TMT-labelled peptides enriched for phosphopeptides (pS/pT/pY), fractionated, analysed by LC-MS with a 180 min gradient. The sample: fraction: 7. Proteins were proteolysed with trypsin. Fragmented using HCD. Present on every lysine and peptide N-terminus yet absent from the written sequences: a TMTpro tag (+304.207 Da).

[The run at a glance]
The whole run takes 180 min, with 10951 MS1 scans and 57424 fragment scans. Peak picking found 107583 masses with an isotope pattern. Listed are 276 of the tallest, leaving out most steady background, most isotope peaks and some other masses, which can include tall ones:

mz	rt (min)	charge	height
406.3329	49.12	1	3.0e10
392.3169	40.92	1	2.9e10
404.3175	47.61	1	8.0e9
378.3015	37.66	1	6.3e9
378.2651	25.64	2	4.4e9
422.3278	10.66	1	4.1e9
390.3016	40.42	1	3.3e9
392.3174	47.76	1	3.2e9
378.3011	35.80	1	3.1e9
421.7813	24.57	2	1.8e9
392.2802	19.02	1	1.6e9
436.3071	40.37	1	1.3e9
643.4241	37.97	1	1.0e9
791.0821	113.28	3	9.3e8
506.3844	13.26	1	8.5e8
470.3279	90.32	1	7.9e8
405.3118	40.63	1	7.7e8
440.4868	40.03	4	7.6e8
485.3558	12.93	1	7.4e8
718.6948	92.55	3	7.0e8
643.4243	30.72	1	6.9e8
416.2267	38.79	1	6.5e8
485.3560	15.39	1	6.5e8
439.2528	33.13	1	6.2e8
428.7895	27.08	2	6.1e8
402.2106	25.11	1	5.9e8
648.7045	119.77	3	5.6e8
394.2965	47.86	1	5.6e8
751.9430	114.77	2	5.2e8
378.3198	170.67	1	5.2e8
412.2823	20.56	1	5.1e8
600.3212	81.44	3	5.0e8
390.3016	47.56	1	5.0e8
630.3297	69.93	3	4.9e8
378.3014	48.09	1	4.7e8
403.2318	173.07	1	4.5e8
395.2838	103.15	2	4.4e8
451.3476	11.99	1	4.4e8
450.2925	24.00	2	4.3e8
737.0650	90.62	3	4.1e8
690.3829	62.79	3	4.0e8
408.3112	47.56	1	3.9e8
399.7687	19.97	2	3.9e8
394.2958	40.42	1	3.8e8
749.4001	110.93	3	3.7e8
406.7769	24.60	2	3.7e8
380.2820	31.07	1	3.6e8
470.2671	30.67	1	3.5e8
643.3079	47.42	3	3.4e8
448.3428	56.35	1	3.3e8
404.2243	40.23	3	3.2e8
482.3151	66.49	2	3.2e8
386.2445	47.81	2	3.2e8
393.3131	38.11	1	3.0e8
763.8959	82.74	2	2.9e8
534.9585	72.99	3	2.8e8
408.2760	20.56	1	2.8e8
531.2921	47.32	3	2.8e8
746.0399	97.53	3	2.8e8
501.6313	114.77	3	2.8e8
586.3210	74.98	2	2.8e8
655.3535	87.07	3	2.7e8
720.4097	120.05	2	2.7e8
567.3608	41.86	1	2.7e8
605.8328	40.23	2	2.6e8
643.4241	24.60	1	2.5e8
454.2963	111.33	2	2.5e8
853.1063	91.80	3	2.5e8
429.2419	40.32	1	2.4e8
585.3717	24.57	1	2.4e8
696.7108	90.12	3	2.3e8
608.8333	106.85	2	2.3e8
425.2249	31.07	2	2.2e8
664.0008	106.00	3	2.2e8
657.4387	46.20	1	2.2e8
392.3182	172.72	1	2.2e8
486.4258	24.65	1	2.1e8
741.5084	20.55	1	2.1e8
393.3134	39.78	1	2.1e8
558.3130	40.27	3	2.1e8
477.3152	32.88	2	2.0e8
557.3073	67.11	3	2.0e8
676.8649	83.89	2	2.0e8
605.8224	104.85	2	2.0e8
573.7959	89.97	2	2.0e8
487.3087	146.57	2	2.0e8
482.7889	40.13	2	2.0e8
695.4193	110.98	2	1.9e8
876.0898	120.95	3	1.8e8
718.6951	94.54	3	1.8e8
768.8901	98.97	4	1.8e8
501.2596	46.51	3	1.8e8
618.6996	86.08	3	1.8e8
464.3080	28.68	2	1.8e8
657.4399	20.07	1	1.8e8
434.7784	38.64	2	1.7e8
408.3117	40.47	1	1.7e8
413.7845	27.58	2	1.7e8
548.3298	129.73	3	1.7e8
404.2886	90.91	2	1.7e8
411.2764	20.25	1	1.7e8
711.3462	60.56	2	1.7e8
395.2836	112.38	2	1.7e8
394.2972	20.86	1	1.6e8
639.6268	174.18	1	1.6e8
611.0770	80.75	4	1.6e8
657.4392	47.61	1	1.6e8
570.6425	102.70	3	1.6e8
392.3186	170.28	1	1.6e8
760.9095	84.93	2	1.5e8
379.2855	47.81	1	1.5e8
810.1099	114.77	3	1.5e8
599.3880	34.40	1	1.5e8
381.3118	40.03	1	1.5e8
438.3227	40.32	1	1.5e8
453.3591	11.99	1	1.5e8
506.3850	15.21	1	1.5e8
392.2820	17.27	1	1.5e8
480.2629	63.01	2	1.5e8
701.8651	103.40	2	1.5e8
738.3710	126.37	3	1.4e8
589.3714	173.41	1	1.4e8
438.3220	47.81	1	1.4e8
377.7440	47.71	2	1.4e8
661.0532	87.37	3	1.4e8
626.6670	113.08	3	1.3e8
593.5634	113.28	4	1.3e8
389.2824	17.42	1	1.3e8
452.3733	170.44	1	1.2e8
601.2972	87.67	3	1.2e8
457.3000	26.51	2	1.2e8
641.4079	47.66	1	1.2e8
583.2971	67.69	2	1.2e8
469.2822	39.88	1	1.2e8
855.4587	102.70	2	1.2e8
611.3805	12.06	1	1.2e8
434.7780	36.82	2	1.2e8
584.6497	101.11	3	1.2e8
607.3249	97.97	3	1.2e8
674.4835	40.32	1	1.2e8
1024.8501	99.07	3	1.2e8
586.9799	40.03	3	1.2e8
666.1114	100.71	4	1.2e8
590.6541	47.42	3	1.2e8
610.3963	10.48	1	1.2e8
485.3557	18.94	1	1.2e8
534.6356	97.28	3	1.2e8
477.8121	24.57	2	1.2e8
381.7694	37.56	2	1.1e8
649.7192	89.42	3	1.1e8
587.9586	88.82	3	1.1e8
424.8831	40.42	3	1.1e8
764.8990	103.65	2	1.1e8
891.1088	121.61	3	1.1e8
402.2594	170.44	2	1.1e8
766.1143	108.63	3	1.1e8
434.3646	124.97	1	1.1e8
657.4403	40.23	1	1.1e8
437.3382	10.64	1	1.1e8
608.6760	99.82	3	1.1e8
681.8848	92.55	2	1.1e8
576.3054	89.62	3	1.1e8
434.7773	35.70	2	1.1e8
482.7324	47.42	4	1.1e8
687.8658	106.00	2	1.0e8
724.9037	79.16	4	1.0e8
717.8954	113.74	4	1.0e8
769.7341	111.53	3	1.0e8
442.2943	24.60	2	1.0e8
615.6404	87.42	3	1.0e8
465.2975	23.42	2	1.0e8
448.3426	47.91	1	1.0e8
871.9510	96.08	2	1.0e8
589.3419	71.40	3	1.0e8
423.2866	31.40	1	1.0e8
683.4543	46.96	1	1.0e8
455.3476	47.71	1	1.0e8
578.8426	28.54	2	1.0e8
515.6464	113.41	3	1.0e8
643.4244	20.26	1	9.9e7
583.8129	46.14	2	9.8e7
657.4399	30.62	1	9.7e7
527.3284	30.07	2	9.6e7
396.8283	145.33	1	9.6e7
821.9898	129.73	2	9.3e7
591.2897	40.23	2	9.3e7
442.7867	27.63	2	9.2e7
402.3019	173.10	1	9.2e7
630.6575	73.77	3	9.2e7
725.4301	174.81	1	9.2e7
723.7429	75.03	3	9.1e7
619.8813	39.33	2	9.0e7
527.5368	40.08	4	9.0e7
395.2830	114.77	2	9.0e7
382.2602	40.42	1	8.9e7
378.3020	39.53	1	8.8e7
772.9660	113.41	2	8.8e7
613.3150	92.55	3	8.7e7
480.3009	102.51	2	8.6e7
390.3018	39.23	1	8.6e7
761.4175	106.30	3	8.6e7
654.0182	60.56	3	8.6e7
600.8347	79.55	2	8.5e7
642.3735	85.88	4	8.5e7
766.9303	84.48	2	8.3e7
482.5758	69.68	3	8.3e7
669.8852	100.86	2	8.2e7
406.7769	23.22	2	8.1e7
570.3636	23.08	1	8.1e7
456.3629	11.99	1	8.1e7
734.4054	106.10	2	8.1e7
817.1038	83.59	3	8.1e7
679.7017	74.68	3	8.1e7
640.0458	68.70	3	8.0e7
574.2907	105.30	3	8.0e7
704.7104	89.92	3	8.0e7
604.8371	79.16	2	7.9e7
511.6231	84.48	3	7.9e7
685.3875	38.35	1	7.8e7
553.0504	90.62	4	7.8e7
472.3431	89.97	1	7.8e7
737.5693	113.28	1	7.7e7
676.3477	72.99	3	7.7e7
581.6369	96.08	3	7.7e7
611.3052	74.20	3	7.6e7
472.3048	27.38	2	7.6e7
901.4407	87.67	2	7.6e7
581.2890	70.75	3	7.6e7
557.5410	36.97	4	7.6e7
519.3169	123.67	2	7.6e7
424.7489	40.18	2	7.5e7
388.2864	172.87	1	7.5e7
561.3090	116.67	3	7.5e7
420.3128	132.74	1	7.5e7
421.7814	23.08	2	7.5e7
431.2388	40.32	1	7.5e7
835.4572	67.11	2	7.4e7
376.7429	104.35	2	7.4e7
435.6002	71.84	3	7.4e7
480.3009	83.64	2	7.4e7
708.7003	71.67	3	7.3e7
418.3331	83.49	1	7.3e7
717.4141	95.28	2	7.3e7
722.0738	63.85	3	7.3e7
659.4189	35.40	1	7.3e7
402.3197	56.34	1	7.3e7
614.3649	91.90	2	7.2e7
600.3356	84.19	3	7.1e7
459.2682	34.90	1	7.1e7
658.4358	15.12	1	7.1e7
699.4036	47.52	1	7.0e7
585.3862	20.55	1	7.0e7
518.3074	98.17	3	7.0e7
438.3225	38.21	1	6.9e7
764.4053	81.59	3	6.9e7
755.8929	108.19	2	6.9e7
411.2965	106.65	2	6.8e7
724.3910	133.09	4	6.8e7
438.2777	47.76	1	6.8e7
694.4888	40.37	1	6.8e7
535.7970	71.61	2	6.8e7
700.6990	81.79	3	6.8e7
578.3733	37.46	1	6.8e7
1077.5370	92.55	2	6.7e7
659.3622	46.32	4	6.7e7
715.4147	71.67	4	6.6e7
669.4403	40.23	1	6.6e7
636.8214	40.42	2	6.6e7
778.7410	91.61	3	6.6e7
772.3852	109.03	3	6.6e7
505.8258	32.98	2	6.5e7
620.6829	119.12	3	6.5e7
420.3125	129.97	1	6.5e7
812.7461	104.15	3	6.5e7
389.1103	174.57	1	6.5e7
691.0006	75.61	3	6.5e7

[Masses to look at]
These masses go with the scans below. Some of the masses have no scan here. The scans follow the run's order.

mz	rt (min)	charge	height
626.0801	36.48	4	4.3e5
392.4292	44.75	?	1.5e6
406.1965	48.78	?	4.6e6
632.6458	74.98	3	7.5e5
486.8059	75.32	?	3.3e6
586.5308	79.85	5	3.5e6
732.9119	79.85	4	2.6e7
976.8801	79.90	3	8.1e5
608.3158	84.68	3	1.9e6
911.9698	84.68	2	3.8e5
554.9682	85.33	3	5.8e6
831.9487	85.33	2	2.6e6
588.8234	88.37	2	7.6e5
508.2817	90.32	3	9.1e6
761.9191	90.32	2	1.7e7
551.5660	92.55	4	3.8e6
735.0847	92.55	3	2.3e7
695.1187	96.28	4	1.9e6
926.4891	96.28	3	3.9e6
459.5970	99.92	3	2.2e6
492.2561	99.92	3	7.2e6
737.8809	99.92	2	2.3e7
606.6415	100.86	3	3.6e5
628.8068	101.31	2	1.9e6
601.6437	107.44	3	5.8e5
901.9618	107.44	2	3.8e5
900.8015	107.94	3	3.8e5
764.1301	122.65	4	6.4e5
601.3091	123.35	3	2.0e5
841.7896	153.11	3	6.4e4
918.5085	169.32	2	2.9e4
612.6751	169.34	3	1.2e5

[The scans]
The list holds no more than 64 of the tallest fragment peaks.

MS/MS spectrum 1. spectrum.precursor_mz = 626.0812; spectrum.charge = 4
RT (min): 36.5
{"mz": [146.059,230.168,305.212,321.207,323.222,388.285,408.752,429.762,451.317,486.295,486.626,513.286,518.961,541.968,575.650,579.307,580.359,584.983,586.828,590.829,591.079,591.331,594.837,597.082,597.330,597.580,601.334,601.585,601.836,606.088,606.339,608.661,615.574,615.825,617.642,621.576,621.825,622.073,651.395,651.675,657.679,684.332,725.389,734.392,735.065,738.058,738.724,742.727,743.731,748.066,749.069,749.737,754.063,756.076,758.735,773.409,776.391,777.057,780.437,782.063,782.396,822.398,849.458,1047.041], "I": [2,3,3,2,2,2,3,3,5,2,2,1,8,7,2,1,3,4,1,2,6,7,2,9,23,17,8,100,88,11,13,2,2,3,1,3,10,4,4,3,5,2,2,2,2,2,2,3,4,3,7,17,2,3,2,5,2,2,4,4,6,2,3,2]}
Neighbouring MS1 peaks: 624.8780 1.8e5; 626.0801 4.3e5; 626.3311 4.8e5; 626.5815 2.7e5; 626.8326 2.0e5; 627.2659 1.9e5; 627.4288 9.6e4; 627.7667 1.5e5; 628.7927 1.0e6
Assignment: SRPGRPTGGLRDS[Phospho]EAEK (confidence 0.55) or SRPGRPT[Phospho]GGLRDSEAEK (confidence 0.10)
Positional isomers that this scan does not fully resolve.
Ion assignments for the leading candidate: 451.32 is y1; 580.36 is y2; 651.40 is y3; 780.44 is y4; 822.40 is y12^2; 429.76 is b5^2; 518.96 is b12^3; 617.64 is b14^3; 684.33 is b16^3; 849.46 is y5-98; 773.41 is y12-98^2; 601.59 is prec-98^4; 621.58 is prec-18^4; 621.83 is prec-17^4; 305.21 is intact tag; 601.84 is prec-98^4 13C; 622.07 is prec-17^4 13C

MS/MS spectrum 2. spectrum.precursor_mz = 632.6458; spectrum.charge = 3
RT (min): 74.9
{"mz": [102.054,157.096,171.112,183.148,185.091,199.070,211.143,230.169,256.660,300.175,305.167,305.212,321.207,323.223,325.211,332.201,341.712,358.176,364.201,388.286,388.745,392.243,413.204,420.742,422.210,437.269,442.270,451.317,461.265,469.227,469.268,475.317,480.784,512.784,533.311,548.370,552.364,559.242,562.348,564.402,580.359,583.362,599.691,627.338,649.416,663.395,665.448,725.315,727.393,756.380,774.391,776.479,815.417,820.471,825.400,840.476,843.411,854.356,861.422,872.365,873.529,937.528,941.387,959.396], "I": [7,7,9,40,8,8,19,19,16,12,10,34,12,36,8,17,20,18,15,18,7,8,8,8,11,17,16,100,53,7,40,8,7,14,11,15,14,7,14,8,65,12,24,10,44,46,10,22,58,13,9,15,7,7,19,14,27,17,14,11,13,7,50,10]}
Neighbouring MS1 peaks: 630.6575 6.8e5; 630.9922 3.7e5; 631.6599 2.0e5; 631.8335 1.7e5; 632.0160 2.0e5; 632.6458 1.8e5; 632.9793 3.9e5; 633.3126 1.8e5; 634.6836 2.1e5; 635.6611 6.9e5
Assignment: SS[Phospho]PSESPLM[Oxidation]EK (confidence 0.98)
Ion assignments: 451.32 is y1; 580.36 is y2; 727.39 is y3; 364.20 is y3^2; 840.48 is y4; 420.74 is y4^2; 937.53 is y5; 469.27 is y5^2; 512.78 is y6^2; 392.24 is b1; 559.24 is b2; 872.37 is b5; 959.40 is b6; 562.35 is y2-18; 663.40 is y3-64; 332.20 is y3-64^2; 776.48 is y4-64; 388.75 is y4-64^2; 873.53 is y5-64; 437.27 is y5-64^2; 480.78 is y6-64^2; 461.27 is b2-98; 725.32 is b4-18; 774.39 is b5-98; 854.36 is b5-18; 861.42 is b6-98; 941.39 is b6-18; 157.10 is internal-PS-28; 183.15 is internal-PL-28; 185.09 is internal-PS; 211.14 is internal-PL; 358.18 is internal-PLM[Oxidation]; 102.05 is imm E; 305.21 is intact tag

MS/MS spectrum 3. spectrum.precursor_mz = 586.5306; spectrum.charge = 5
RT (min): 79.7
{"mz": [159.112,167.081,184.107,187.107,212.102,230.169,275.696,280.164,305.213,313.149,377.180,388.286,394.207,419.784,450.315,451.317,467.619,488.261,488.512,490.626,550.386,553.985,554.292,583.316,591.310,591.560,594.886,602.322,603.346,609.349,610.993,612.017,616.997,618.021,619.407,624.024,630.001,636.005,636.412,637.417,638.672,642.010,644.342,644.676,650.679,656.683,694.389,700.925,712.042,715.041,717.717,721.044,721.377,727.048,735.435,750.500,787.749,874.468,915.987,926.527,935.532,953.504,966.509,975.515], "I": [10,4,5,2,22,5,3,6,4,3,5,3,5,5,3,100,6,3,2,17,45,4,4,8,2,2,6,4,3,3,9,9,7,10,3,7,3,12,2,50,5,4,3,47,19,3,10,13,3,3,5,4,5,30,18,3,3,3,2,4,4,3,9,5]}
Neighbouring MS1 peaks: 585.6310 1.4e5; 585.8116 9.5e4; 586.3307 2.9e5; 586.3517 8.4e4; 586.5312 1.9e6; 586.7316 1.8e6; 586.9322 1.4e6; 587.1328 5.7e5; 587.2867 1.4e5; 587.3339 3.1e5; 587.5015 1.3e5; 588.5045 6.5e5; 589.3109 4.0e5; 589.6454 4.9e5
Assignment: TKPPRPDS[Phospho]PTTTPNISVK (confidence 0.90)
Ion assignments: 451.32 is y1; 550.39 is y2; 275.70 is y2^2; 637.42 is y3; 750.50 is y4; 419.78 is b2^2; 594.89 is b5^2; 700.93 is b7^2; 467.62 is b7^3; 656.68 is b12^3; 727.05 is b14^3; 619.41 is y3-18; 735.44 is b8-98^2; 874.47 is b10-18^2; 935.53 is b12-98^2; 975.52 is b12-18^2; 159.11 is internal-SV-28; 184.11 is internal-PN-28; 187.11 is internal-SV; 212.10 is internal-PN; 313.15 is internal-TPN; 305.21 is intact tag

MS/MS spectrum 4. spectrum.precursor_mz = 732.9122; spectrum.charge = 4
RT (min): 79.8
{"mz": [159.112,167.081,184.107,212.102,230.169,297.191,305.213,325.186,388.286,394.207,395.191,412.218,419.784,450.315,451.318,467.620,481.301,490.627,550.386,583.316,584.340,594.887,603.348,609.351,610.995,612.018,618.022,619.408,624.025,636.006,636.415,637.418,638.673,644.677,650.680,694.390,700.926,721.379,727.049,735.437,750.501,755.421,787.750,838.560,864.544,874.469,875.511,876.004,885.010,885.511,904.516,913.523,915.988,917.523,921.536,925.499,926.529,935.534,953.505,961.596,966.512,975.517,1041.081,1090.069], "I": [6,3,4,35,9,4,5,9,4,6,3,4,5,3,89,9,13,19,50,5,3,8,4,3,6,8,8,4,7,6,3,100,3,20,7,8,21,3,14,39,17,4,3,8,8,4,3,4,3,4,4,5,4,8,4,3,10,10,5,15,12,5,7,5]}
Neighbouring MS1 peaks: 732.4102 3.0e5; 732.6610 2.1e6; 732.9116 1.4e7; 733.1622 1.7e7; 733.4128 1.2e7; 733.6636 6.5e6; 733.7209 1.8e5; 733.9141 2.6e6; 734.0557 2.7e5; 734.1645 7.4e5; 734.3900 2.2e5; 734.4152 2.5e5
Same neutral mass as scan 3, at another charge and at about the same time. Shared peaks include scan 3's b5^2, b7^2, b7^3, b14^3, y1, y2, y3 and y4.
Assignment: TKPPRPDS[Phospho]PTTTPNISVK (confidence 0.98)
Ion assignments: 451.32 is y1; 550.39 is y2; 637.42 is y3; 750.50 is y4; 864.54 is y5; 961.60 is y6; 481.30 is y6^2; 838.56 is b2; 419.78 is b2^2; 594.89 is b5^2; 700.93 is b7^2; 467.62 is b7^3; 1090.07 is b14^2; 727.05 is b14^3; 619.41 is y3-18; 735.44 is b8-98^2; 874.47 is b10-18^2; 885.01 is b11-98^2; 935.53 is b12-98^2; 975.52 is b12-18^2; 1041.08 is b14-98^2; 184.11 is internal-PN-28; 212.10 is internal-PN; 325.19 is internal-PNI; 412.22 is internal-PNIS; 305.21 is intact tag; 885.51 is b11-98^2 13C

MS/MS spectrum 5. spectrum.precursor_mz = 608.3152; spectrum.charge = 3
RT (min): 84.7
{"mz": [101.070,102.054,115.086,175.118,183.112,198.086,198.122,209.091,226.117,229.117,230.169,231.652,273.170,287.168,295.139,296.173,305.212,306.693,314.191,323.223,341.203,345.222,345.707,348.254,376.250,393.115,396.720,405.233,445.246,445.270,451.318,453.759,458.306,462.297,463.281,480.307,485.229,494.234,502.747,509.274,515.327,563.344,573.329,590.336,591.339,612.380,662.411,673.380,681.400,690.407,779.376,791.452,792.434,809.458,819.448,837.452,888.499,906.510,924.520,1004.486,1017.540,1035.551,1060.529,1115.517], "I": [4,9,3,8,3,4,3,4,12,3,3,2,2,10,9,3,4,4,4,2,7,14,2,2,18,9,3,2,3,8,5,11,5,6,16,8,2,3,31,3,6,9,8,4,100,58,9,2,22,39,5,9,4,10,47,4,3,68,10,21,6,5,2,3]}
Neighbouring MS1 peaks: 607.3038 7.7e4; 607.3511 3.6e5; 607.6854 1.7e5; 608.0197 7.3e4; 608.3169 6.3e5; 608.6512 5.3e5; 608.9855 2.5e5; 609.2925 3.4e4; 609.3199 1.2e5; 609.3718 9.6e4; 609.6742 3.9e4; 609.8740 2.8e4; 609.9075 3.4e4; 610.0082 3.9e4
Assignment: ASQVEPQS[Phospho]PGLGLR (confidence 0.99)
Ion assignments: 175.12 is y1; 345.22 is y3; 458.31 is y4; 515.33 is y5; 612.38 is y6; 306.69 is y6^2; 779.38 is y7; 1004.49 is y9; 502.75 is y9^2; 376.25 is b1; 463.28 is b2; 591.34 is b3; 690.41 is b4; 819.45 is b5; 681.40 is y7-98; 341.20 is y7-98^2; 809.46 is y8-98; 405.23 is y8-98^2; 906.51 is y9-98; 453.76 is y9-98^2; 494.23 is y9-17^2; 1035.55 is y10-98; 1115.52 is y10-18; 445.27 is b2-18; 573.33 is b3-18; 673.38 is b4-17; 348.25 is a1; 563.34 is a3; 662.41 is a4; 791.45 is a5; 198.12 is internal-PQ-28; 226.12 is internal-PQ; 229.12 is internal-VE; 393.12 is internal-PQS[Phospho]; 101.07 is imm Q; 102.05 is imm E; 305.21 is intact tag

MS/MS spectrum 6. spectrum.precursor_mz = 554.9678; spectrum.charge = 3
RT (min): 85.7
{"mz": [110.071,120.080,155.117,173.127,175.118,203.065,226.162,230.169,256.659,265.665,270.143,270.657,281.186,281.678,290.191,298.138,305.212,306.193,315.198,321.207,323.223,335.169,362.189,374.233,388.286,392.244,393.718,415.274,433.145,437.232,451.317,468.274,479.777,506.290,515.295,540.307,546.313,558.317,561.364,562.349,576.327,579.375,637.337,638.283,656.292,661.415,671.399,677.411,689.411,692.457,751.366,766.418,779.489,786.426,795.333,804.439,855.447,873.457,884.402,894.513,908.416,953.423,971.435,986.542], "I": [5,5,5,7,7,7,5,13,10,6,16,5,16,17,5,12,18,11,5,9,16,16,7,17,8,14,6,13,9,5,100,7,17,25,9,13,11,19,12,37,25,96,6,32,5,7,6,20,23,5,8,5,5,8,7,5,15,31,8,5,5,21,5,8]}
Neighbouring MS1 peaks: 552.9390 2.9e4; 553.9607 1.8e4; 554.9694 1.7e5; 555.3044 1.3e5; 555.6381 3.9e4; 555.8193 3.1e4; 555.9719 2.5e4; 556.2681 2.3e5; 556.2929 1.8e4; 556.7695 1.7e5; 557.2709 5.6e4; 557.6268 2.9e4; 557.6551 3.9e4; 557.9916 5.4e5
Assignment: S[Phospho]PSIDSIQK (confidence 0.90) or SPS[Phospho]IDSIQK (confidence 0.05)
Positional isomers that this scan does not fully resolve.
Ion assignments for the leading candidate: 451.32 is y1; 226.16 is y1^2; 579.38 is y2; 290.19 is y2^2; 692.46 is y3; 779.49 is y4; 894.51 is y5; 656.29 is b3; 884.40 is b5; 971.44 is b6; 561.36 is y2-18; 562.35 is y2-17; 281.68 is y2-17^2; 558.32 is b3-98; 638.28 is b3-18; 671.40 is b4-98; 751.37 is b4-18; 786.43 is b5-98; 873.46 is b6-98; 953.42 is b6-18; 986.54 is b7-98; 203.07 is internal-DS; 305.21 is intact tag

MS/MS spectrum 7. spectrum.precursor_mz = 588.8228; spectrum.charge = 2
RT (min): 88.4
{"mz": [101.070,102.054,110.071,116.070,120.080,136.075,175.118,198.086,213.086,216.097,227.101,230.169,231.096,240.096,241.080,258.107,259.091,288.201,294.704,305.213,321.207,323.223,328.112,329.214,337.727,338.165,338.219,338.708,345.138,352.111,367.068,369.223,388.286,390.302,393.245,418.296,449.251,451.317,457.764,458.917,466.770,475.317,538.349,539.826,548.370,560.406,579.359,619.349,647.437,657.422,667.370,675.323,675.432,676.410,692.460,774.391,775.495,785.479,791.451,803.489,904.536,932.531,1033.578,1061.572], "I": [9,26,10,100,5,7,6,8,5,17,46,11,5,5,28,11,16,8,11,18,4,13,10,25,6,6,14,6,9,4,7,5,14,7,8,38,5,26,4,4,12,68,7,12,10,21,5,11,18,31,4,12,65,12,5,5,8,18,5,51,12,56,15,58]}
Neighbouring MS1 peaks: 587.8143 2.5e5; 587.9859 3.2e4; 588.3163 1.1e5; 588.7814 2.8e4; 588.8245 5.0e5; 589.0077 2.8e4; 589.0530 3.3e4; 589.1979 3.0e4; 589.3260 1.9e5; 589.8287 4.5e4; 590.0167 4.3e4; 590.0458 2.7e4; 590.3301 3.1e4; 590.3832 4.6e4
Assignment: LGLSQEEP (confidence 0.98)
Ion assignments: 116.07 is y1; 418.30 is b1; 475.32 is b2; 675.43 is b4; 803.49 is b5; 932.53 is b6; 1061.57 is b7; 227.10 is y2-18; 657.42 is b4-18; 785.48 is b5-18; 390.30 is a1; 560.41 is a3; 647.44 is a4; 775.50 is a5; 904.54 is a6; 1033.58 is a7; 198.09 is internal-SQ-18; 216.10 is internal-SQ; 231.10 is internal-EE-28; 240.10 is internal-QE-18; 241.08 is internal-EE-18; 258.11 is internal-QE; 259.09 is internal-EE; 345.14 is internal-SQE; 101.07 is imm Q; 102.05 is imm E; 305.21 is intact tag

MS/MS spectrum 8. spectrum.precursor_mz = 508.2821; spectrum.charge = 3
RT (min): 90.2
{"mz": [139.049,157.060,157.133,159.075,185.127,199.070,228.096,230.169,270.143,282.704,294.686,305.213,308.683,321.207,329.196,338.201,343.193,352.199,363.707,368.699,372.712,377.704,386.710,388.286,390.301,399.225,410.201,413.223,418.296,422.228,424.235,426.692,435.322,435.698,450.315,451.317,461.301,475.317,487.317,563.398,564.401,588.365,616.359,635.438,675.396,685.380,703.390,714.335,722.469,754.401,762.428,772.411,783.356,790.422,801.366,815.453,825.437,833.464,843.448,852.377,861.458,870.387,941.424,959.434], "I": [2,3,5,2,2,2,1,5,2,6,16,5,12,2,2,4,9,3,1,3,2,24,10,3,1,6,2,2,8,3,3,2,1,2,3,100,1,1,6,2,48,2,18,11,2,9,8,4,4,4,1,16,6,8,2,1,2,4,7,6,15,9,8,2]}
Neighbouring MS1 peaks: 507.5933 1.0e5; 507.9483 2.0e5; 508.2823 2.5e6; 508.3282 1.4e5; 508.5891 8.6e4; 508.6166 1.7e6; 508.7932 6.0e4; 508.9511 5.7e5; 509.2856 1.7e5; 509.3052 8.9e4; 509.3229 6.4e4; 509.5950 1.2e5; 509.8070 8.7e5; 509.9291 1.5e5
Assignment: LS[Phospho]ESSALK (confidence 0.99)
Ion assignments: 451.32 is y1; 564.40 is y2; 282.70 is y2^2; 635.44 is y3; 722.47 is y4; 418.30 is b1; 714.34 is b3; 801.37 is b4; 959.43 is b6; 487.32 is b2-98; 616.36 is b3-98; 703.39 is b4-98; 783.36 is b4-18; 790.42 is b5-98; 870.39 is b5-18; 861.46 is b6-98; 941.42 is b6-18; 390.30 is a1; 157.13 is internal-AL-28; 159.08 is internal-SA; 185.13 is internal-AL; 305.21 is intact tag

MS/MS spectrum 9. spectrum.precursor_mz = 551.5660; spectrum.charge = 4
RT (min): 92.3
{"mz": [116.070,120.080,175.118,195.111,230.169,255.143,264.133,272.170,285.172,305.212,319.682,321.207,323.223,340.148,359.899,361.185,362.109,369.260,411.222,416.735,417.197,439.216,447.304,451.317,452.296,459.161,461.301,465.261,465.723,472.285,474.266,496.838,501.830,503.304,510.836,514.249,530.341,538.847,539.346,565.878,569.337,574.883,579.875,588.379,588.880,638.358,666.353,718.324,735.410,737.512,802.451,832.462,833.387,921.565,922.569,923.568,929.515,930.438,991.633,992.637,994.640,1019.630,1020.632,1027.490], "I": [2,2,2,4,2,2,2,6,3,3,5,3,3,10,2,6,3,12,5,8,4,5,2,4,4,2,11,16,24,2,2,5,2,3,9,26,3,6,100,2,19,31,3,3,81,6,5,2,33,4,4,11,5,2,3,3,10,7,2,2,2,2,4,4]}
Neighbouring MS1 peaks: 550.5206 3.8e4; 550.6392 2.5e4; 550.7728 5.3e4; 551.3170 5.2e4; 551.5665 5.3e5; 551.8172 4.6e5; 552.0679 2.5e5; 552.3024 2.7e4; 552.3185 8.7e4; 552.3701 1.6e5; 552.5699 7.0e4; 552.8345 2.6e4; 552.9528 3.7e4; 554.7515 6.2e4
Assignment: KPSVGVPPPS[Phospho]PSLPR (confidence 0.99)
Ion assignments: 175.12 is y1; 272.17 is y2; 472.29 is y4; 569.34 is y5; 285.17 is y5^2; 833.39 is y7; 417.20 is y7^2; 930.44 is y8; 465.72 is y8^2; 1027.49 is y9; 514.25 is y9^2; 737.51 is b1; 369.26 is b1^2; 461.30 is b3^2; 510.84 is b4^2; 539.35 is b5^2; 588.88 is b6^2; 255.14 is y2-17; 638.36 is y6-98; 718.32 is y6-18; 319.68 is y6-98^2; 735.41 is y7-98; 832.46 is y8-98; 416.74 is y8-98^2; 929.52 is y9-98; 465.26 is y9-98^2; 452.30 is b3-18^2; 501.83 is b4-18^2; 530.34 is b5-18^2; 579.88 is b6-18^2; 195.11 is internal-PP; 362.11 is internal-PPS[Phospho]; 459.16 is internal-PPPS[Phospho]; 305.21 is intact tag

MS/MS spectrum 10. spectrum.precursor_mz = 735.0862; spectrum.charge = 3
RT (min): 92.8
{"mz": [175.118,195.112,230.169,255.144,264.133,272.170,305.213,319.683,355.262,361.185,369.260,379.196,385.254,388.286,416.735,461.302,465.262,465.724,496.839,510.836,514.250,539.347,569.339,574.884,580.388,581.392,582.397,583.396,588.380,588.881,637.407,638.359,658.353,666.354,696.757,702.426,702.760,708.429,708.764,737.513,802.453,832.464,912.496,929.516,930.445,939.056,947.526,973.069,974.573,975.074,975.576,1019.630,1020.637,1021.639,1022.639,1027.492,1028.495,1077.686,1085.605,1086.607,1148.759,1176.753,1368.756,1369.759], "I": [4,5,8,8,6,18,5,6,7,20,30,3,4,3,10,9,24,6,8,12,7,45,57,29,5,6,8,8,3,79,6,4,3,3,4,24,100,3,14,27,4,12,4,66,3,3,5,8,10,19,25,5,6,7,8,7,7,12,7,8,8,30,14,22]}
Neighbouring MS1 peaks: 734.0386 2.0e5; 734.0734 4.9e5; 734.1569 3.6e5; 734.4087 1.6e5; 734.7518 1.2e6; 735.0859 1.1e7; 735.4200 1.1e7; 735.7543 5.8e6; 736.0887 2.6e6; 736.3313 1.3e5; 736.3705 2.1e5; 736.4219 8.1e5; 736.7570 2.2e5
Same neutral mass as scan 9, in a different charge state. Shared peaks include scan 9's b6^2, y1, y2, y5, y8, y8^2, y9 and y9^2.
Assignment: KPSVGVPPPS[Phospho]PSLPR (confidence 0.98)
Ion assignments: 175.12 is y1; 272.17 is y2; 385.25 is y3; 569.34 is y5; 930.45 is y8; 465.72 is y8^2; 1027.49 is y9; 514.25 is y9^2; 737.51 is b1; 369.26 is b1^2; 461.30 is b3^2; 510.84 is b4^2; 1077.69 is b5; 539.35 is b5^2; 1176.75 is b6; 588.88 is b6^2; 637.41 is b7^2; 255.14 is y2-17; 638.36 is y6-98; 319.68 is y6-98^2; 832.46 is y8-98; 416.74 is y8-98^2; 929.52 is y9-98; 465.26 is y9-98^2; 1085.61 is y11-98; 1368.76 is y14-98; 1148.76 is a6; 702.43 is prec-98^3; 195.11 is internal-PP; 305.21 is intact tag; 1028.50 is y9 13C; 1086.61 is y11-98 13C; 1369.76 is y14-98 13C

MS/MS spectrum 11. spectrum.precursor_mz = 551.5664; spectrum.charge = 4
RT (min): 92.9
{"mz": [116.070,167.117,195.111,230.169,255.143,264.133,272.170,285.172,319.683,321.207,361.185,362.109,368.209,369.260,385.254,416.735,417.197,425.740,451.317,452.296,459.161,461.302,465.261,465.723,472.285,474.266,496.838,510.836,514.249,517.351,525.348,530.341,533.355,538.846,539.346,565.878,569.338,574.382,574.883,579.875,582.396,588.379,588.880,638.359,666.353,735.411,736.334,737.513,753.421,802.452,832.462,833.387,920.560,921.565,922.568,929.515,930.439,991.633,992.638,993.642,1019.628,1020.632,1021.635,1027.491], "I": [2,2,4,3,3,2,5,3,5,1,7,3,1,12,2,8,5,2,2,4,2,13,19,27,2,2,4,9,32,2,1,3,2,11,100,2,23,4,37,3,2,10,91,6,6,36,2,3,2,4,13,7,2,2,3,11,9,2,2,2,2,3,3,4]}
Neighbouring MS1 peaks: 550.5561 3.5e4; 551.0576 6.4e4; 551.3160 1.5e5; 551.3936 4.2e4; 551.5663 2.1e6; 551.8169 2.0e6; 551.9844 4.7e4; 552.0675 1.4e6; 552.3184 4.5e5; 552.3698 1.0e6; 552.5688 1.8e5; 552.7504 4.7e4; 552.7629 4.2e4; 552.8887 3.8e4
Same neutral mass as scan 10, in a different charge state and at about the same time. Recurring here: scan 10's b6^2, y2, y3, y5, y8, y8^2, y9 and y9^2.
Assignment: KPSVGVPPPS[Phospho]PSLPR (confidence 0.99)
Ion assignments: 272.17 is y2; 385.25 is y3; 472.29 is y4; 569.34 is y5; 285.17 is y5^2; 736.33 is y6; 833.39 is y7; 417.20 is y7^2; 930.44 is y8; 465.72 is y8^2; 1027.49 is y9; 514.25 is y9^2; 737.51 is b1; 369.26 is b1^2; 461.30 is b3^2; 510.84 is b4^2; 539.35 is b5^2; 588.88 is b6^2; 255.14 is y2-17; 638.36 is y6-98; 319.68 is y6-98^2; 735.41 is y7-98; 368.21 is y7-98^2; 832.46 is y8-98; 416.74 is y8-98^2; 929.52 is y9-98; 465.26 is y9-98^2; 452.30 is b3-18^2; 530.34 is b5-18^2; 579.88 is b6-18^2; 167.12 is internal-PP-28; 195.11 is internal-PP; 362.11 is internal-PPS[Phospho]; 459.16 is internal-PPPS[Phospho]

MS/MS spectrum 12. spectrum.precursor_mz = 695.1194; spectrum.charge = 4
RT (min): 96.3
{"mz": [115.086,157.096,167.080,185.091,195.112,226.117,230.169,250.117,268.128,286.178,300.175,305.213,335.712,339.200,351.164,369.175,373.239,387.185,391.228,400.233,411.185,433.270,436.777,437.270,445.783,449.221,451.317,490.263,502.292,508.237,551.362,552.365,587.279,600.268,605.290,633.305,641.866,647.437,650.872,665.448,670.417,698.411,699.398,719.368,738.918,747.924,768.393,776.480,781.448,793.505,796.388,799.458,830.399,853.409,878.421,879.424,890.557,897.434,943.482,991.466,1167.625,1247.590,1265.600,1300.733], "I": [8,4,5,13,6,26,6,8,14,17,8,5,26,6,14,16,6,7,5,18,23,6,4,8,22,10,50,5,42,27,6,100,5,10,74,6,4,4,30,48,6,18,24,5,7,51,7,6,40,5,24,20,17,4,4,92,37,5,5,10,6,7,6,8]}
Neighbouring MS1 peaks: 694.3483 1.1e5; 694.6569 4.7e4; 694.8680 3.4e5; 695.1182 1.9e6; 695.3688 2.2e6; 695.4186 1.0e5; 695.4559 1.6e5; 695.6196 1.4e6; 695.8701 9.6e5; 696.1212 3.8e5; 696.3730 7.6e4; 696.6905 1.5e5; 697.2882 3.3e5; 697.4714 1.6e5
Assignment: GAS[Phospho]PVTPSTTPPPPTDPQLTK (confidence 0.99)
Ion assignments: 451.32 is y1; 552.37 is y2; 665.45 is y3; 793.51 is y4; 890.56 is y5; 445.78 is y5^2; 1300.73 is y9; 650.87 is y9^2; 699.40 is y10^2; 747.92 is y11^2; 433.27 is b2; 600.27 is b3; 796.39 is b5; 897.43 is b6; 647.44 is y3-18; 776.48 is y4-17; 436.78 is y5-18^2; 437.27 is y5-17^2; 641.87 is y9-18^2; 738.92 is y11-18^2; 502.29 is b3-98; 698.41 is b5-98; 799.46 is b6-98; 879.42 is b6-18; 1265.60 is b10-18; 768.39 is a5; 157.10 is internal-PS-28; 167.08 is internal-PS-18; 185.09 is internal-PS; 195.11 is internal-PP; 226.12 is internal-PQ; 339.20 is internal-PQL; 387.19 is internal-TPST; 411.19 is internal-PPTD; 490.26 is internal-PPPPT; 508.24 is internal-PPPTD; 605.29 is internal-PPPPTD; 305.21 is intact tag

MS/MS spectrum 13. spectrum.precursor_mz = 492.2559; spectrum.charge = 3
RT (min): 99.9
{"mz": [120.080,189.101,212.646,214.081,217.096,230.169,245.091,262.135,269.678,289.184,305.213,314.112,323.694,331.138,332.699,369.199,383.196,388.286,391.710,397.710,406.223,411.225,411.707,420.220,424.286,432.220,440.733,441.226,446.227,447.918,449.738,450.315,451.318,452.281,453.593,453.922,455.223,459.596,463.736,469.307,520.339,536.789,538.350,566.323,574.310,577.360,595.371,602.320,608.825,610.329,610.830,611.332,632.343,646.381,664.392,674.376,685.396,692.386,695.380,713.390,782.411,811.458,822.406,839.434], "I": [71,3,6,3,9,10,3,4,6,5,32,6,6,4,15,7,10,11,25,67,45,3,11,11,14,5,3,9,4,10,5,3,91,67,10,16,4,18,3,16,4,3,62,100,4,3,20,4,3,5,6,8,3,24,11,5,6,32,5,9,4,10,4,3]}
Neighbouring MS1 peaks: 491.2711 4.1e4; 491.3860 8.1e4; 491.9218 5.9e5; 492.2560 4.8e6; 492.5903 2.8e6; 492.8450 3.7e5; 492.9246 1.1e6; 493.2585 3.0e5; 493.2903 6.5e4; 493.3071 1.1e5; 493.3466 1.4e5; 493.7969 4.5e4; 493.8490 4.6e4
Assignment: FNFS[Phospho]GSK (confidence 0.99)
Ion assignments: 451.32 is y1; 538.35 is y2; 269.68 is y2^2; 595.37 is y3; 455.22 is y5^2; 452.28 is b1; 566.32 is b2; 713.39 is b3; 520.34 is y2-18; 577.36 is y3-18; 289.18 is y3-18^2; 664.39 is y4-98; 332.70 is y4-98^2; 811.46 is y5-98; 695.38 is b3-18; 782.41 is b4-98; 839.43 is b5-98; 424.29 is a1; 685.40 is a3; 459.60 is prec-98^3; 120.08 is imm F; 305.21 is intact tag

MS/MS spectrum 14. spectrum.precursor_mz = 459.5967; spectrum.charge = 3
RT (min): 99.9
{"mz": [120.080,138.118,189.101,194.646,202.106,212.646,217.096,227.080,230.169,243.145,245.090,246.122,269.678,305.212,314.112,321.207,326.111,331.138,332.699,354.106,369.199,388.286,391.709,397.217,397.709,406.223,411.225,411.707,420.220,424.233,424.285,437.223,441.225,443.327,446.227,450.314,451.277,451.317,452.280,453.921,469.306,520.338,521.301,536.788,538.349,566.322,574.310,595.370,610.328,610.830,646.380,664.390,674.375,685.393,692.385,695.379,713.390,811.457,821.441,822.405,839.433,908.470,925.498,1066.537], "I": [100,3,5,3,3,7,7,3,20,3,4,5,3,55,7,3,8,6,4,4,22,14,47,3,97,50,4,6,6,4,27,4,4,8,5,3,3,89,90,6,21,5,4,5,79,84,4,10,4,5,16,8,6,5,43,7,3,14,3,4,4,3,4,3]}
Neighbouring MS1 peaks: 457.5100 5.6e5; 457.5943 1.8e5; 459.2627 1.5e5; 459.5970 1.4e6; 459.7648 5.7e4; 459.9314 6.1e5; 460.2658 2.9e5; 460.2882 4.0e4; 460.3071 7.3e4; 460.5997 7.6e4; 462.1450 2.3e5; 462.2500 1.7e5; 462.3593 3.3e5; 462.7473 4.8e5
Compared with scan 13, this peptide measures about 97.98 Da lighter. Shared peaks include scan 13's b1, b2, b3, y1, y2, y2^2 and y3.
Assignment: FNFS[Dehydrated]GSK (confidence 0.90)
Ion assignments: 451.32 is y1; 538.35 is y2; 269.68 is y2^2; 595.37 is y3; 664.39 is y4; 332.70 is y4^2; 811.46 is y5; 925.50 is y6; 452.28 is b1; 566.32 is b2; 713.39 is b3; 839.43 is b5; 520.34 is y2-18; 646.38 is y4-18; 695.38 is b3-18; 822.41 is b5-17; 424.29 is a1; 685.39 is a3; 453.92 is prec-17^3; 189.10 is internal-FS[Dehydrated]-28; 217.10 is internal-FS[Dehydrated]; 331.14 is internal-NFS[Dehydrated]; 120.08 is imm F; 305.21 is intact tag

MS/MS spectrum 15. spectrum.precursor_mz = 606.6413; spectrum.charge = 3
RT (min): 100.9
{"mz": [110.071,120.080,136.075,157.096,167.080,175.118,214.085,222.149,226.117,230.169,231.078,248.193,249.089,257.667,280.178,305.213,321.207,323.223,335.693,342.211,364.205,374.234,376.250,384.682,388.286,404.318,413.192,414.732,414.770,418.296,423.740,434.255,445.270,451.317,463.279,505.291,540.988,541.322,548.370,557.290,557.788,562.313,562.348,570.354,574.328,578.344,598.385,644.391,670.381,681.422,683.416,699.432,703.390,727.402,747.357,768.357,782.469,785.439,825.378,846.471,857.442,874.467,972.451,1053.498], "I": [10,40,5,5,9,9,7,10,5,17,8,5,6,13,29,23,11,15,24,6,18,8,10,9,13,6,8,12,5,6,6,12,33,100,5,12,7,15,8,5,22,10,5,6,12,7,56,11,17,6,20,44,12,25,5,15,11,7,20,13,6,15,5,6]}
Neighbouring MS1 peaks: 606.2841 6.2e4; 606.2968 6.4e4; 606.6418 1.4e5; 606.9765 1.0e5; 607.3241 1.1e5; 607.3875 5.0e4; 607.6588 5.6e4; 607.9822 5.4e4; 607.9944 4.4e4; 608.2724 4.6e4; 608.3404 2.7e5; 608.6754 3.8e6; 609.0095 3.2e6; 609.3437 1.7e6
Assignment: AS[Phospho]PQGFM[Oxidation]TFK (confidence 0.90)
Ion assignments: 451.32 is y1; 598.39 is y2; 699.43 is y3; 846.47 is y4; 423.74 is y4^2; 376.25 is b1; 768.36 is b4; 825.38 is b5; 972.45 is b6; 681.42 is y3-18; 782.47 is y4-64; 414.73 is y4-18^2; 445.27 is b2-98; 670.38 is b4-98; 727.40 is b5-98; 874.47 is b6-98; 226.12 is internal-PQ; 231.08 is internal-M[Oxidation]T-18; 249.09 is internal-M[Oxidation]T; 120.08 is imm F; 305.21 is intact tag

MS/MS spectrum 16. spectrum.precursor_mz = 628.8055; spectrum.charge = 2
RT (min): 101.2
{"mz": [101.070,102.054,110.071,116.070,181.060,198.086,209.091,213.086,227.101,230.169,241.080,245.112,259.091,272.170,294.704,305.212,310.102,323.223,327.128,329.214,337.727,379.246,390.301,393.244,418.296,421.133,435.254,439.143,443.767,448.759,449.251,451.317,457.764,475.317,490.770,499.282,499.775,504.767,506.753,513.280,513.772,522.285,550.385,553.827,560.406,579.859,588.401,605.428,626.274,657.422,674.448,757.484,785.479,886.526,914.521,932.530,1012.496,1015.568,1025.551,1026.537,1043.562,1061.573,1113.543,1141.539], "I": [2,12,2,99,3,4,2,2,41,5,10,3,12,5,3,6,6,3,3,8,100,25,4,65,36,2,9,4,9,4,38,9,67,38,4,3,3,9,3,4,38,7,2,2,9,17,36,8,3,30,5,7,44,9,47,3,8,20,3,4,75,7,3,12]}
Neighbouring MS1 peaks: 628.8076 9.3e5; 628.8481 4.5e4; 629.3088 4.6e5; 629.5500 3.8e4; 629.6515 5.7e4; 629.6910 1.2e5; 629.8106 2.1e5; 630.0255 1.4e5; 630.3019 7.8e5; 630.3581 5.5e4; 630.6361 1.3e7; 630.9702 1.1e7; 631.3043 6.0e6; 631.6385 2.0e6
Against scan 7, the neutral mass is about 79.97 Da heavier. Shared peaks include scan 7's b1, b2 and y1. Moved by the same mass: that scan's b6 to 1012.50, b7 to 1141.54.
Assignment: LGLS[Phospho]QEEP (confidence 0.99)
Ion assignments: 116.07 is y1; 245.11 is y2; 418.30 is b1; 475.32 is b2; 588.40 is b3; 1012.50 is b6; 1141.54 is b7; 227.10 is y2-18; 657.42 is b4-98; 785.48 is b5-98; 914.52 is b6-98; 1043.56 is b7-98; 390.30 is a1; 560.41 is a3; 1113.54 is a7; 241.08 is internal-EE-18; 259.09 is internal-EE; 101.07 is imm Q; 102.05 is imm E; 305.21 is intact tag

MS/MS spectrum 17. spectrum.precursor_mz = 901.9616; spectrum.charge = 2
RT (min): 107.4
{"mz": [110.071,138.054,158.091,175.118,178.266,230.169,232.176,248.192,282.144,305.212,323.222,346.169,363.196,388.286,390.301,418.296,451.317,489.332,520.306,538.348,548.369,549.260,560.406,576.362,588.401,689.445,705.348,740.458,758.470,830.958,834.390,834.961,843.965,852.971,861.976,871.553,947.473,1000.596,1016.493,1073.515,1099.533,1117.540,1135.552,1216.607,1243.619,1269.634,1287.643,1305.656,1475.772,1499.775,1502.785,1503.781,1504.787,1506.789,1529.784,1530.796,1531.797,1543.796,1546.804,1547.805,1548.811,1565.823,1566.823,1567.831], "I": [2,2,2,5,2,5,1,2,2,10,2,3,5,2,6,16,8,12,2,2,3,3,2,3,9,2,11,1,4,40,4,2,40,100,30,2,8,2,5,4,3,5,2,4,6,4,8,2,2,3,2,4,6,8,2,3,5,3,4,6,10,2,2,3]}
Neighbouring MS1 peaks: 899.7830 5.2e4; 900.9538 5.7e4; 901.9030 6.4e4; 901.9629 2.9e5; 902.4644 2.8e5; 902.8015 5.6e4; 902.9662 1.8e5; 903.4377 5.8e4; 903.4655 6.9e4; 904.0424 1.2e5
Assignment: LAVTS[Phospho]LEGVGESTR (confidence 0.99)
Ion assignments: 175.12 is y1; 363.20 is y3; 549.26 is y5; 705.35 is y7; 834.39 is y8; 947.47 is y9; 418.30 is b1; 489.33 is b2; 588.40 is b3; 689.45 is b4; 158.09 is y1-17; 346.17 is y3-17; 1016.49 is y10-98; 1117.54 is y11-98; 1216.61 is y12-98; 1287.64 is y13-98; 758.47 is b5-98; 871.55 is b6-98; 1000.60 is b7-98; 390.30 is a1; 560.41 is a3; 852.97 is prec-98^2; 305.21 is intact tag

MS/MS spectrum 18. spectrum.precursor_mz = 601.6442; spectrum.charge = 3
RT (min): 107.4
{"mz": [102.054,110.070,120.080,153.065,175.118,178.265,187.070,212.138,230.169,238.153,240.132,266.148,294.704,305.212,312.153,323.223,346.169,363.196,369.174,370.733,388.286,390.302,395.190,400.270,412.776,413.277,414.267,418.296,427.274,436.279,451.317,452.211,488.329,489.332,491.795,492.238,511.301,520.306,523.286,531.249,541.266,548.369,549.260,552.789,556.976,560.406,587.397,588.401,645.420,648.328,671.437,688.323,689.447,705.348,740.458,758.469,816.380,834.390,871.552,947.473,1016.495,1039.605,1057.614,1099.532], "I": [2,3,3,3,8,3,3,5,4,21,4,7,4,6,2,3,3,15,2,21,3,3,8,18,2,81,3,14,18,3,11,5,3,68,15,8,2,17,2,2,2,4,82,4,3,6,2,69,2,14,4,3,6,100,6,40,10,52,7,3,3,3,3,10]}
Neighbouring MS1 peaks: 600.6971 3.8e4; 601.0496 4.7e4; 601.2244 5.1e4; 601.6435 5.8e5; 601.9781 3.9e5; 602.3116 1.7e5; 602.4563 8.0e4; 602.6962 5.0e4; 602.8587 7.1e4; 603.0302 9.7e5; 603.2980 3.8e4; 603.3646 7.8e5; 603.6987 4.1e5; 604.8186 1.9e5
Same neutral mass as scan 17, in a different charge state and at about the same time. Shared peaks include that scan's b3, b4, y1, y3, y5, y7, y8 and y9.
Assignment: LAVTS[Phospho]LEGVGESTR (confidence 0.98)
Ion assignments: 175.12 is y1; 363.20 is y3; 492.24 is y4; 549.26 is y5; 648.33 is y6; 705.35 is y7; 834.39 is y8; 947.47 is y9; 418.30 is b1; 489.33 is b2; 588.40 is b3; 689.45 is b4; 346.17 is y3-17; 531.25 is y5-18; 688.32 is y7-17; 816.38 is y8-18; 1016.50 is y10-98; 671.44 is b4-18; 758.47 is b5-98; 871.55 is b6-98; 1057.61 is b8-98; 390.30 is a1; 560.41 is a3; 187.07 is internal-EG; 102.05 is imm E; 305.21 is intact tag

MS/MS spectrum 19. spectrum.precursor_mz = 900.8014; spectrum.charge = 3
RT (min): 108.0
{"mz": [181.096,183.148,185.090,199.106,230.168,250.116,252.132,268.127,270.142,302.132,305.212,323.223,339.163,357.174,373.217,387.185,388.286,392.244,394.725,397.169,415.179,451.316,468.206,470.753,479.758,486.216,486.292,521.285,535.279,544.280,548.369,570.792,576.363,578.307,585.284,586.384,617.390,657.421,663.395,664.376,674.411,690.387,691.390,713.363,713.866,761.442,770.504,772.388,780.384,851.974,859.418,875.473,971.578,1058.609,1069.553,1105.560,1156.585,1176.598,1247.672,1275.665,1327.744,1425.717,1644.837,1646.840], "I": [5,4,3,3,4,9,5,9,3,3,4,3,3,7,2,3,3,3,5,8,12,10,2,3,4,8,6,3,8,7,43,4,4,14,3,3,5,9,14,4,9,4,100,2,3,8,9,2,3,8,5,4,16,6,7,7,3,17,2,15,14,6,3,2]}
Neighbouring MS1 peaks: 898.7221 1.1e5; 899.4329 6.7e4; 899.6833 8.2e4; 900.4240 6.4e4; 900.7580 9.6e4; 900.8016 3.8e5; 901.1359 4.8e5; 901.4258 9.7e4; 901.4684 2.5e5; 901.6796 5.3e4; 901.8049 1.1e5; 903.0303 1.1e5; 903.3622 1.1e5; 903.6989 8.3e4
Assignment: SEGIPSTEAVPTASPLSGS[Phospho]PK (confidence 0.99)
Ion assignments: 451.32 is y1; 548.37 is y2; 772.39 is y4; 859.42 is y5; 1069.55 is y7; 535.28 is y7^2; 1156.59 is y8; 1425.72 is y11; 713.36 is y11^2; 392.24 is b1; 521.29 is b2; 578.31 is b3; 691.39 is b4; 875.47 is b6; 1105.56 is b8; 1176.60 is b9; 1275.67 is b10; 617.39 is y3-98; 674.41 is y4-98; 761.44 is y5-98; 971.58 is y7-98; 486.29 is y7-98^2; 1058.61 is y8-98; 1327.74 is y11-98; 664.38 is y11-98^2; 663.40 is a4; 1247.67 is a10; 181.10 is internal-PT-18; 185.09 is internal-PS; 199.11 is internal-PT; 252.13 is internal-PTA-18; 270.14 is internal-PTA; 302.13 is internal-TEA; 357.17 is internal-PTAS; 415.18 is internal-PSTE; 486.22 is internal-PSTEA; 585.28 is internal-PSTEAV; 305.21 is intact tag; 713.87 is y11^2 13C

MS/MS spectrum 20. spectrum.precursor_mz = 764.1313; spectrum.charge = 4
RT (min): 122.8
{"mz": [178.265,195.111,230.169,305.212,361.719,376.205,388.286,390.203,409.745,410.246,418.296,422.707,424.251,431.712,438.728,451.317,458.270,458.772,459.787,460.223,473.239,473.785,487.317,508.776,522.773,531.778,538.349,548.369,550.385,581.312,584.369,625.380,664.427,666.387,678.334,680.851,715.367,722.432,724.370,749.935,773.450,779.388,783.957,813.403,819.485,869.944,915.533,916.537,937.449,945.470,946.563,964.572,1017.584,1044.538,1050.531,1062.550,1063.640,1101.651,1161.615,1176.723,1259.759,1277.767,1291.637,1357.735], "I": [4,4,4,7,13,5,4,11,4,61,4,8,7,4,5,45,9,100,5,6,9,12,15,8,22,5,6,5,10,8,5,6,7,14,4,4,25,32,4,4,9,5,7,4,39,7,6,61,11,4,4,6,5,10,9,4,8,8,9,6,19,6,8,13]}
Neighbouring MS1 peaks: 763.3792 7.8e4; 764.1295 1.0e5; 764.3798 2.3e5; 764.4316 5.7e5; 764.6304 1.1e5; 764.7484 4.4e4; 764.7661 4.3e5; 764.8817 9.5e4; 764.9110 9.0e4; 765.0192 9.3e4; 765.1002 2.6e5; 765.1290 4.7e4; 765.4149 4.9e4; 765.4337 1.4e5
Assignment: GDGGSTTGLSAT[Phospho]PPASLPGS[Phospho]LTNVK (confidence 0.20) or GDGGSTTGLSAT[Phospho]PPASLPGSLT[Phospho]NVK (confidence 0.15) or GDGGSTTGLSAT[Phospho]PPAS[Phospho]LPGSLTNVK (confidence 0.10) or GDGGSTTGLS[Phospho]ATPPASLPGS[Phospho]LTNVK (confidence 0.10)
Positional isomers that this scan does not fully resolve.
Ion assignments for the leading candidate: 451.32 is y1; 550.39 is y2; 664.43 is y3; 678.33 is b5; 779.39 is b6; 937.45 is b8; 1050.53 is b9; 1101.65 is y8-98; 783.96 is y13-98^2; 1291.64 is b12-98; 305.21 is intact tag

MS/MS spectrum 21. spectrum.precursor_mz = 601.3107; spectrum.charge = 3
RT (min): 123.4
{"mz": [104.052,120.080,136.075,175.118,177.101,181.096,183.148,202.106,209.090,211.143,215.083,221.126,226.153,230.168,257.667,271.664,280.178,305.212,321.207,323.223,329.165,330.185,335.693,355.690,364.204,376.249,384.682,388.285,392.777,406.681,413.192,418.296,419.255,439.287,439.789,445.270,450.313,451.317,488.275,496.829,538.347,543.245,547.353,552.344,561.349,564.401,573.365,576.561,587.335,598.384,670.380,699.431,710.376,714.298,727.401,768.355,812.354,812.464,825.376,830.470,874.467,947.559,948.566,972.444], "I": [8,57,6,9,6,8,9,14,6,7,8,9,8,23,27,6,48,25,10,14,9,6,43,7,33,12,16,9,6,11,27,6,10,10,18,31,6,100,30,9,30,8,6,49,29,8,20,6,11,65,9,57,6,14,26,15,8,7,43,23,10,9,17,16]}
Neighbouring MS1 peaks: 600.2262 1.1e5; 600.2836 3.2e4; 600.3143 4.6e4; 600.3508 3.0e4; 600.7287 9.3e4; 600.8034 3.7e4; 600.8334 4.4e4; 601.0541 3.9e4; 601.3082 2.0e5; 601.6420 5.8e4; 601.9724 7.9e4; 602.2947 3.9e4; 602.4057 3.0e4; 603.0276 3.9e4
Relative to scan 15, the neutral mass is about 15.99 Da lighter. Recurring here: scan 15's b1, b4, b5, b6, y1, y2 and y3. Shifted by that mass: that scan's y4 to 830.47.
Assignment: AS[Phospho]PQGFMTFK (confidence 0.99)
Ion assignments: 451.32 is y1; 598.38 is y2; 699.43 is y3; 830.47 is y4; 376.25 is b1; 543.25 is b2; 768.36 is b4; 825.38 is b5; 972.44 is b6; 812.46 is y4-18; 445.27 is b2-98; 670.38 is b4-98; 727.40 is b5-98; 874.47 is b6-98; 104.05 is imm M; 120.08 is imm F; 305.21 is intact tag

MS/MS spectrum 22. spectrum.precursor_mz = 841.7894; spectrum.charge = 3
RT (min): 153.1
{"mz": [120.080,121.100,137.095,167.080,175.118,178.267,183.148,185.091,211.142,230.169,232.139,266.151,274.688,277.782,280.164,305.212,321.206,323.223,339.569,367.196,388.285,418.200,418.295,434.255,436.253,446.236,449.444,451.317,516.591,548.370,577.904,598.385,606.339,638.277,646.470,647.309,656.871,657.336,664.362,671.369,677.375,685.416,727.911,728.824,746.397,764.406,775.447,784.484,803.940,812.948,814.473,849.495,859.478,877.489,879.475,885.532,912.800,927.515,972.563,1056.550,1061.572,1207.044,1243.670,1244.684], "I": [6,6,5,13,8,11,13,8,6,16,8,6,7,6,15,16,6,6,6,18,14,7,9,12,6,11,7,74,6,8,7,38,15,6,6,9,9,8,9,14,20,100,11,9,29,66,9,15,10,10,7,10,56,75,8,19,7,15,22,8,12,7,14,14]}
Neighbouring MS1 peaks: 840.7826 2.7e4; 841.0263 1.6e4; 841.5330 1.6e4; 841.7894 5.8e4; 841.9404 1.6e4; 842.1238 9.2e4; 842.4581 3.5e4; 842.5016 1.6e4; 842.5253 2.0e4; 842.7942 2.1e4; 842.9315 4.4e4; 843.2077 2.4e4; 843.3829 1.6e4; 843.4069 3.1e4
Assignment: ETAASLPSLS[Phospho]PLSTVSFK (confidence 0.95)
Ion assignments: 451.32 is y1; 598.39 is y2; 685.42 is y3; 784.48 is y4; 885.53 is y5; 972.56 is y6; 434.26 is b1; 606.34 is b3; 677.38 is b4; 764.41 is b5; 877.49 is b6; 1061.57 is b8; 746.40 is b5-18; 859.48 is b6-18; 1243.67 is b10-98; 849.50 is a6; 167.08 is internal-PS-18; 183.15 is internal-LP-28; 185.09 is internal-PS; 211.14 is internal-LP; 120.08 is imm F; 305.21 is intact tag; 1244.68 is b10-98 13C

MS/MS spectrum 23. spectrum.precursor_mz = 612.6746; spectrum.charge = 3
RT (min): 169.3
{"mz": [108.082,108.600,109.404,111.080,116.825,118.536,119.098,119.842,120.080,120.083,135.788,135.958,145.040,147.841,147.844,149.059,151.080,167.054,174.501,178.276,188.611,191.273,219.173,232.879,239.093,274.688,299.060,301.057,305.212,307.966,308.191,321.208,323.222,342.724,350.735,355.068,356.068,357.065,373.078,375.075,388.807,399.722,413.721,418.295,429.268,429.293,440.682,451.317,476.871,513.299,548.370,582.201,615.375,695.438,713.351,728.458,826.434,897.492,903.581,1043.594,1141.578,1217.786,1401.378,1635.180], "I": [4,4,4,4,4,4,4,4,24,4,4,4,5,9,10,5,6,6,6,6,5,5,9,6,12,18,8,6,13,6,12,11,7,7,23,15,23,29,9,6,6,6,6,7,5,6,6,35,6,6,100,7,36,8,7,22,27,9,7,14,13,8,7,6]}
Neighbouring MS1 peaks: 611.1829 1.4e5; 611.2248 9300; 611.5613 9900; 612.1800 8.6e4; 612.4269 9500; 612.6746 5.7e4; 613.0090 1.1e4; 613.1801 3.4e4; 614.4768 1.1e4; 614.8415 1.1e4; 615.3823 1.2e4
Assignment: LS[Phospho]QILSDFPK (confidence 0.98)
Ion assignments: 451.32 is y1; 548.37 is y2; 274.69 is y2^2; 695.44 is y3; 897.49 is y5; 418.30 is b1; 713.35 is b3; 826.43 is b4; 1141.58 is b7; 615.38 is b3-98; 728.46 is b4-98; 1043.59 is b7-98; 120.08 is imm F; 305.21 is intact tag

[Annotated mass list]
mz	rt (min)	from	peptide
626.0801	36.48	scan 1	SRPGRPTGGLRDS[Phospho]EAEK (uncertain)
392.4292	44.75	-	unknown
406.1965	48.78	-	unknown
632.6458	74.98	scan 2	SS[Phospho]PSESPLM[Oxidation]EK
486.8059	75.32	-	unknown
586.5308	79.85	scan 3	TKPPRPDS[Phospho]PTTTPNISVK
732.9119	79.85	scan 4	TKPPRPDS[Phospho]PTTTPNISVK
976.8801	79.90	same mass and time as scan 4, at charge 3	TKPPRPDS[Phospho]PTTTPNISVK
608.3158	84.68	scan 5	ASQVEPQS[Phospho]PGLGLR
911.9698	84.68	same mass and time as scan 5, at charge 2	ASQVEPQS[Phospho]PGLGLR
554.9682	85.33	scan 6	S[Phospho]PSIDSIQK (site uncertain)
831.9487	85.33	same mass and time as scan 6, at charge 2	S[Phospho]PSIDSIQK (site uncertain)
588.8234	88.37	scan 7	LGLSQEEP
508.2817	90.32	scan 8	LS[Phospho]ESSALK
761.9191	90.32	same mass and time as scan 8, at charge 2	LS[Phospho]ESSALK
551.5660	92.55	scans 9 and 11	KPSVGVPPPS[Phospho]PSLPR
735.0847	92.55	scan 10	KPSVGVPPPS[Phospho]PSLPR
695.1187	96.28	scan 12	GAS[Phospho]PVTPSTTPPPPTDPQLTK
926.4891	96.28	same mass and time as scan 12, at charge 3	GAS[Phospho]PVTPSTTPPPPTDPQLTK
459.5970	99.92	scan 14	FNFS[Dehydrated]GSK
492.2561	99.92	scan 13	FNFS[Phospho]GSK
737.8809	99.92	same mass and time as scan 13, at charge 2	FNFS[Phospho]GSK
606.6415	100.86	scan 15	AS[Phospho]PQGFM[Oxidation]TFK
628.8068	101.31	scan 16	LGLS[Phospho]QEEP
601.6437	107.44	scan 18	LAVTS[Phospho]LEGVGESTR
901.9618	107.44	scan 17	LAVTS[Phospho]LEGVGESTR
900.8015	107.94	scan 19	SEGIPSTEAVPTASPLSGS[Phospho]PK
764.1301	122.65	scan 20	GDGGSTTGLSAT[Phospho]PPASLPGS[Phospho]LTNVK (only a guess)
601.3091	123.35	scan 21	AS[Phospho]PQGFMTFK
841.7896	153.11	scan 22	ETAASLPSLS[Phospho]PLSTVSFK
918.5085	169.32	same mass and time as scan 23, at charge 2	LS[Phospho]QILSDFPK
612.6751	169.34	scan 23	LS[Phospho]QILSDFPK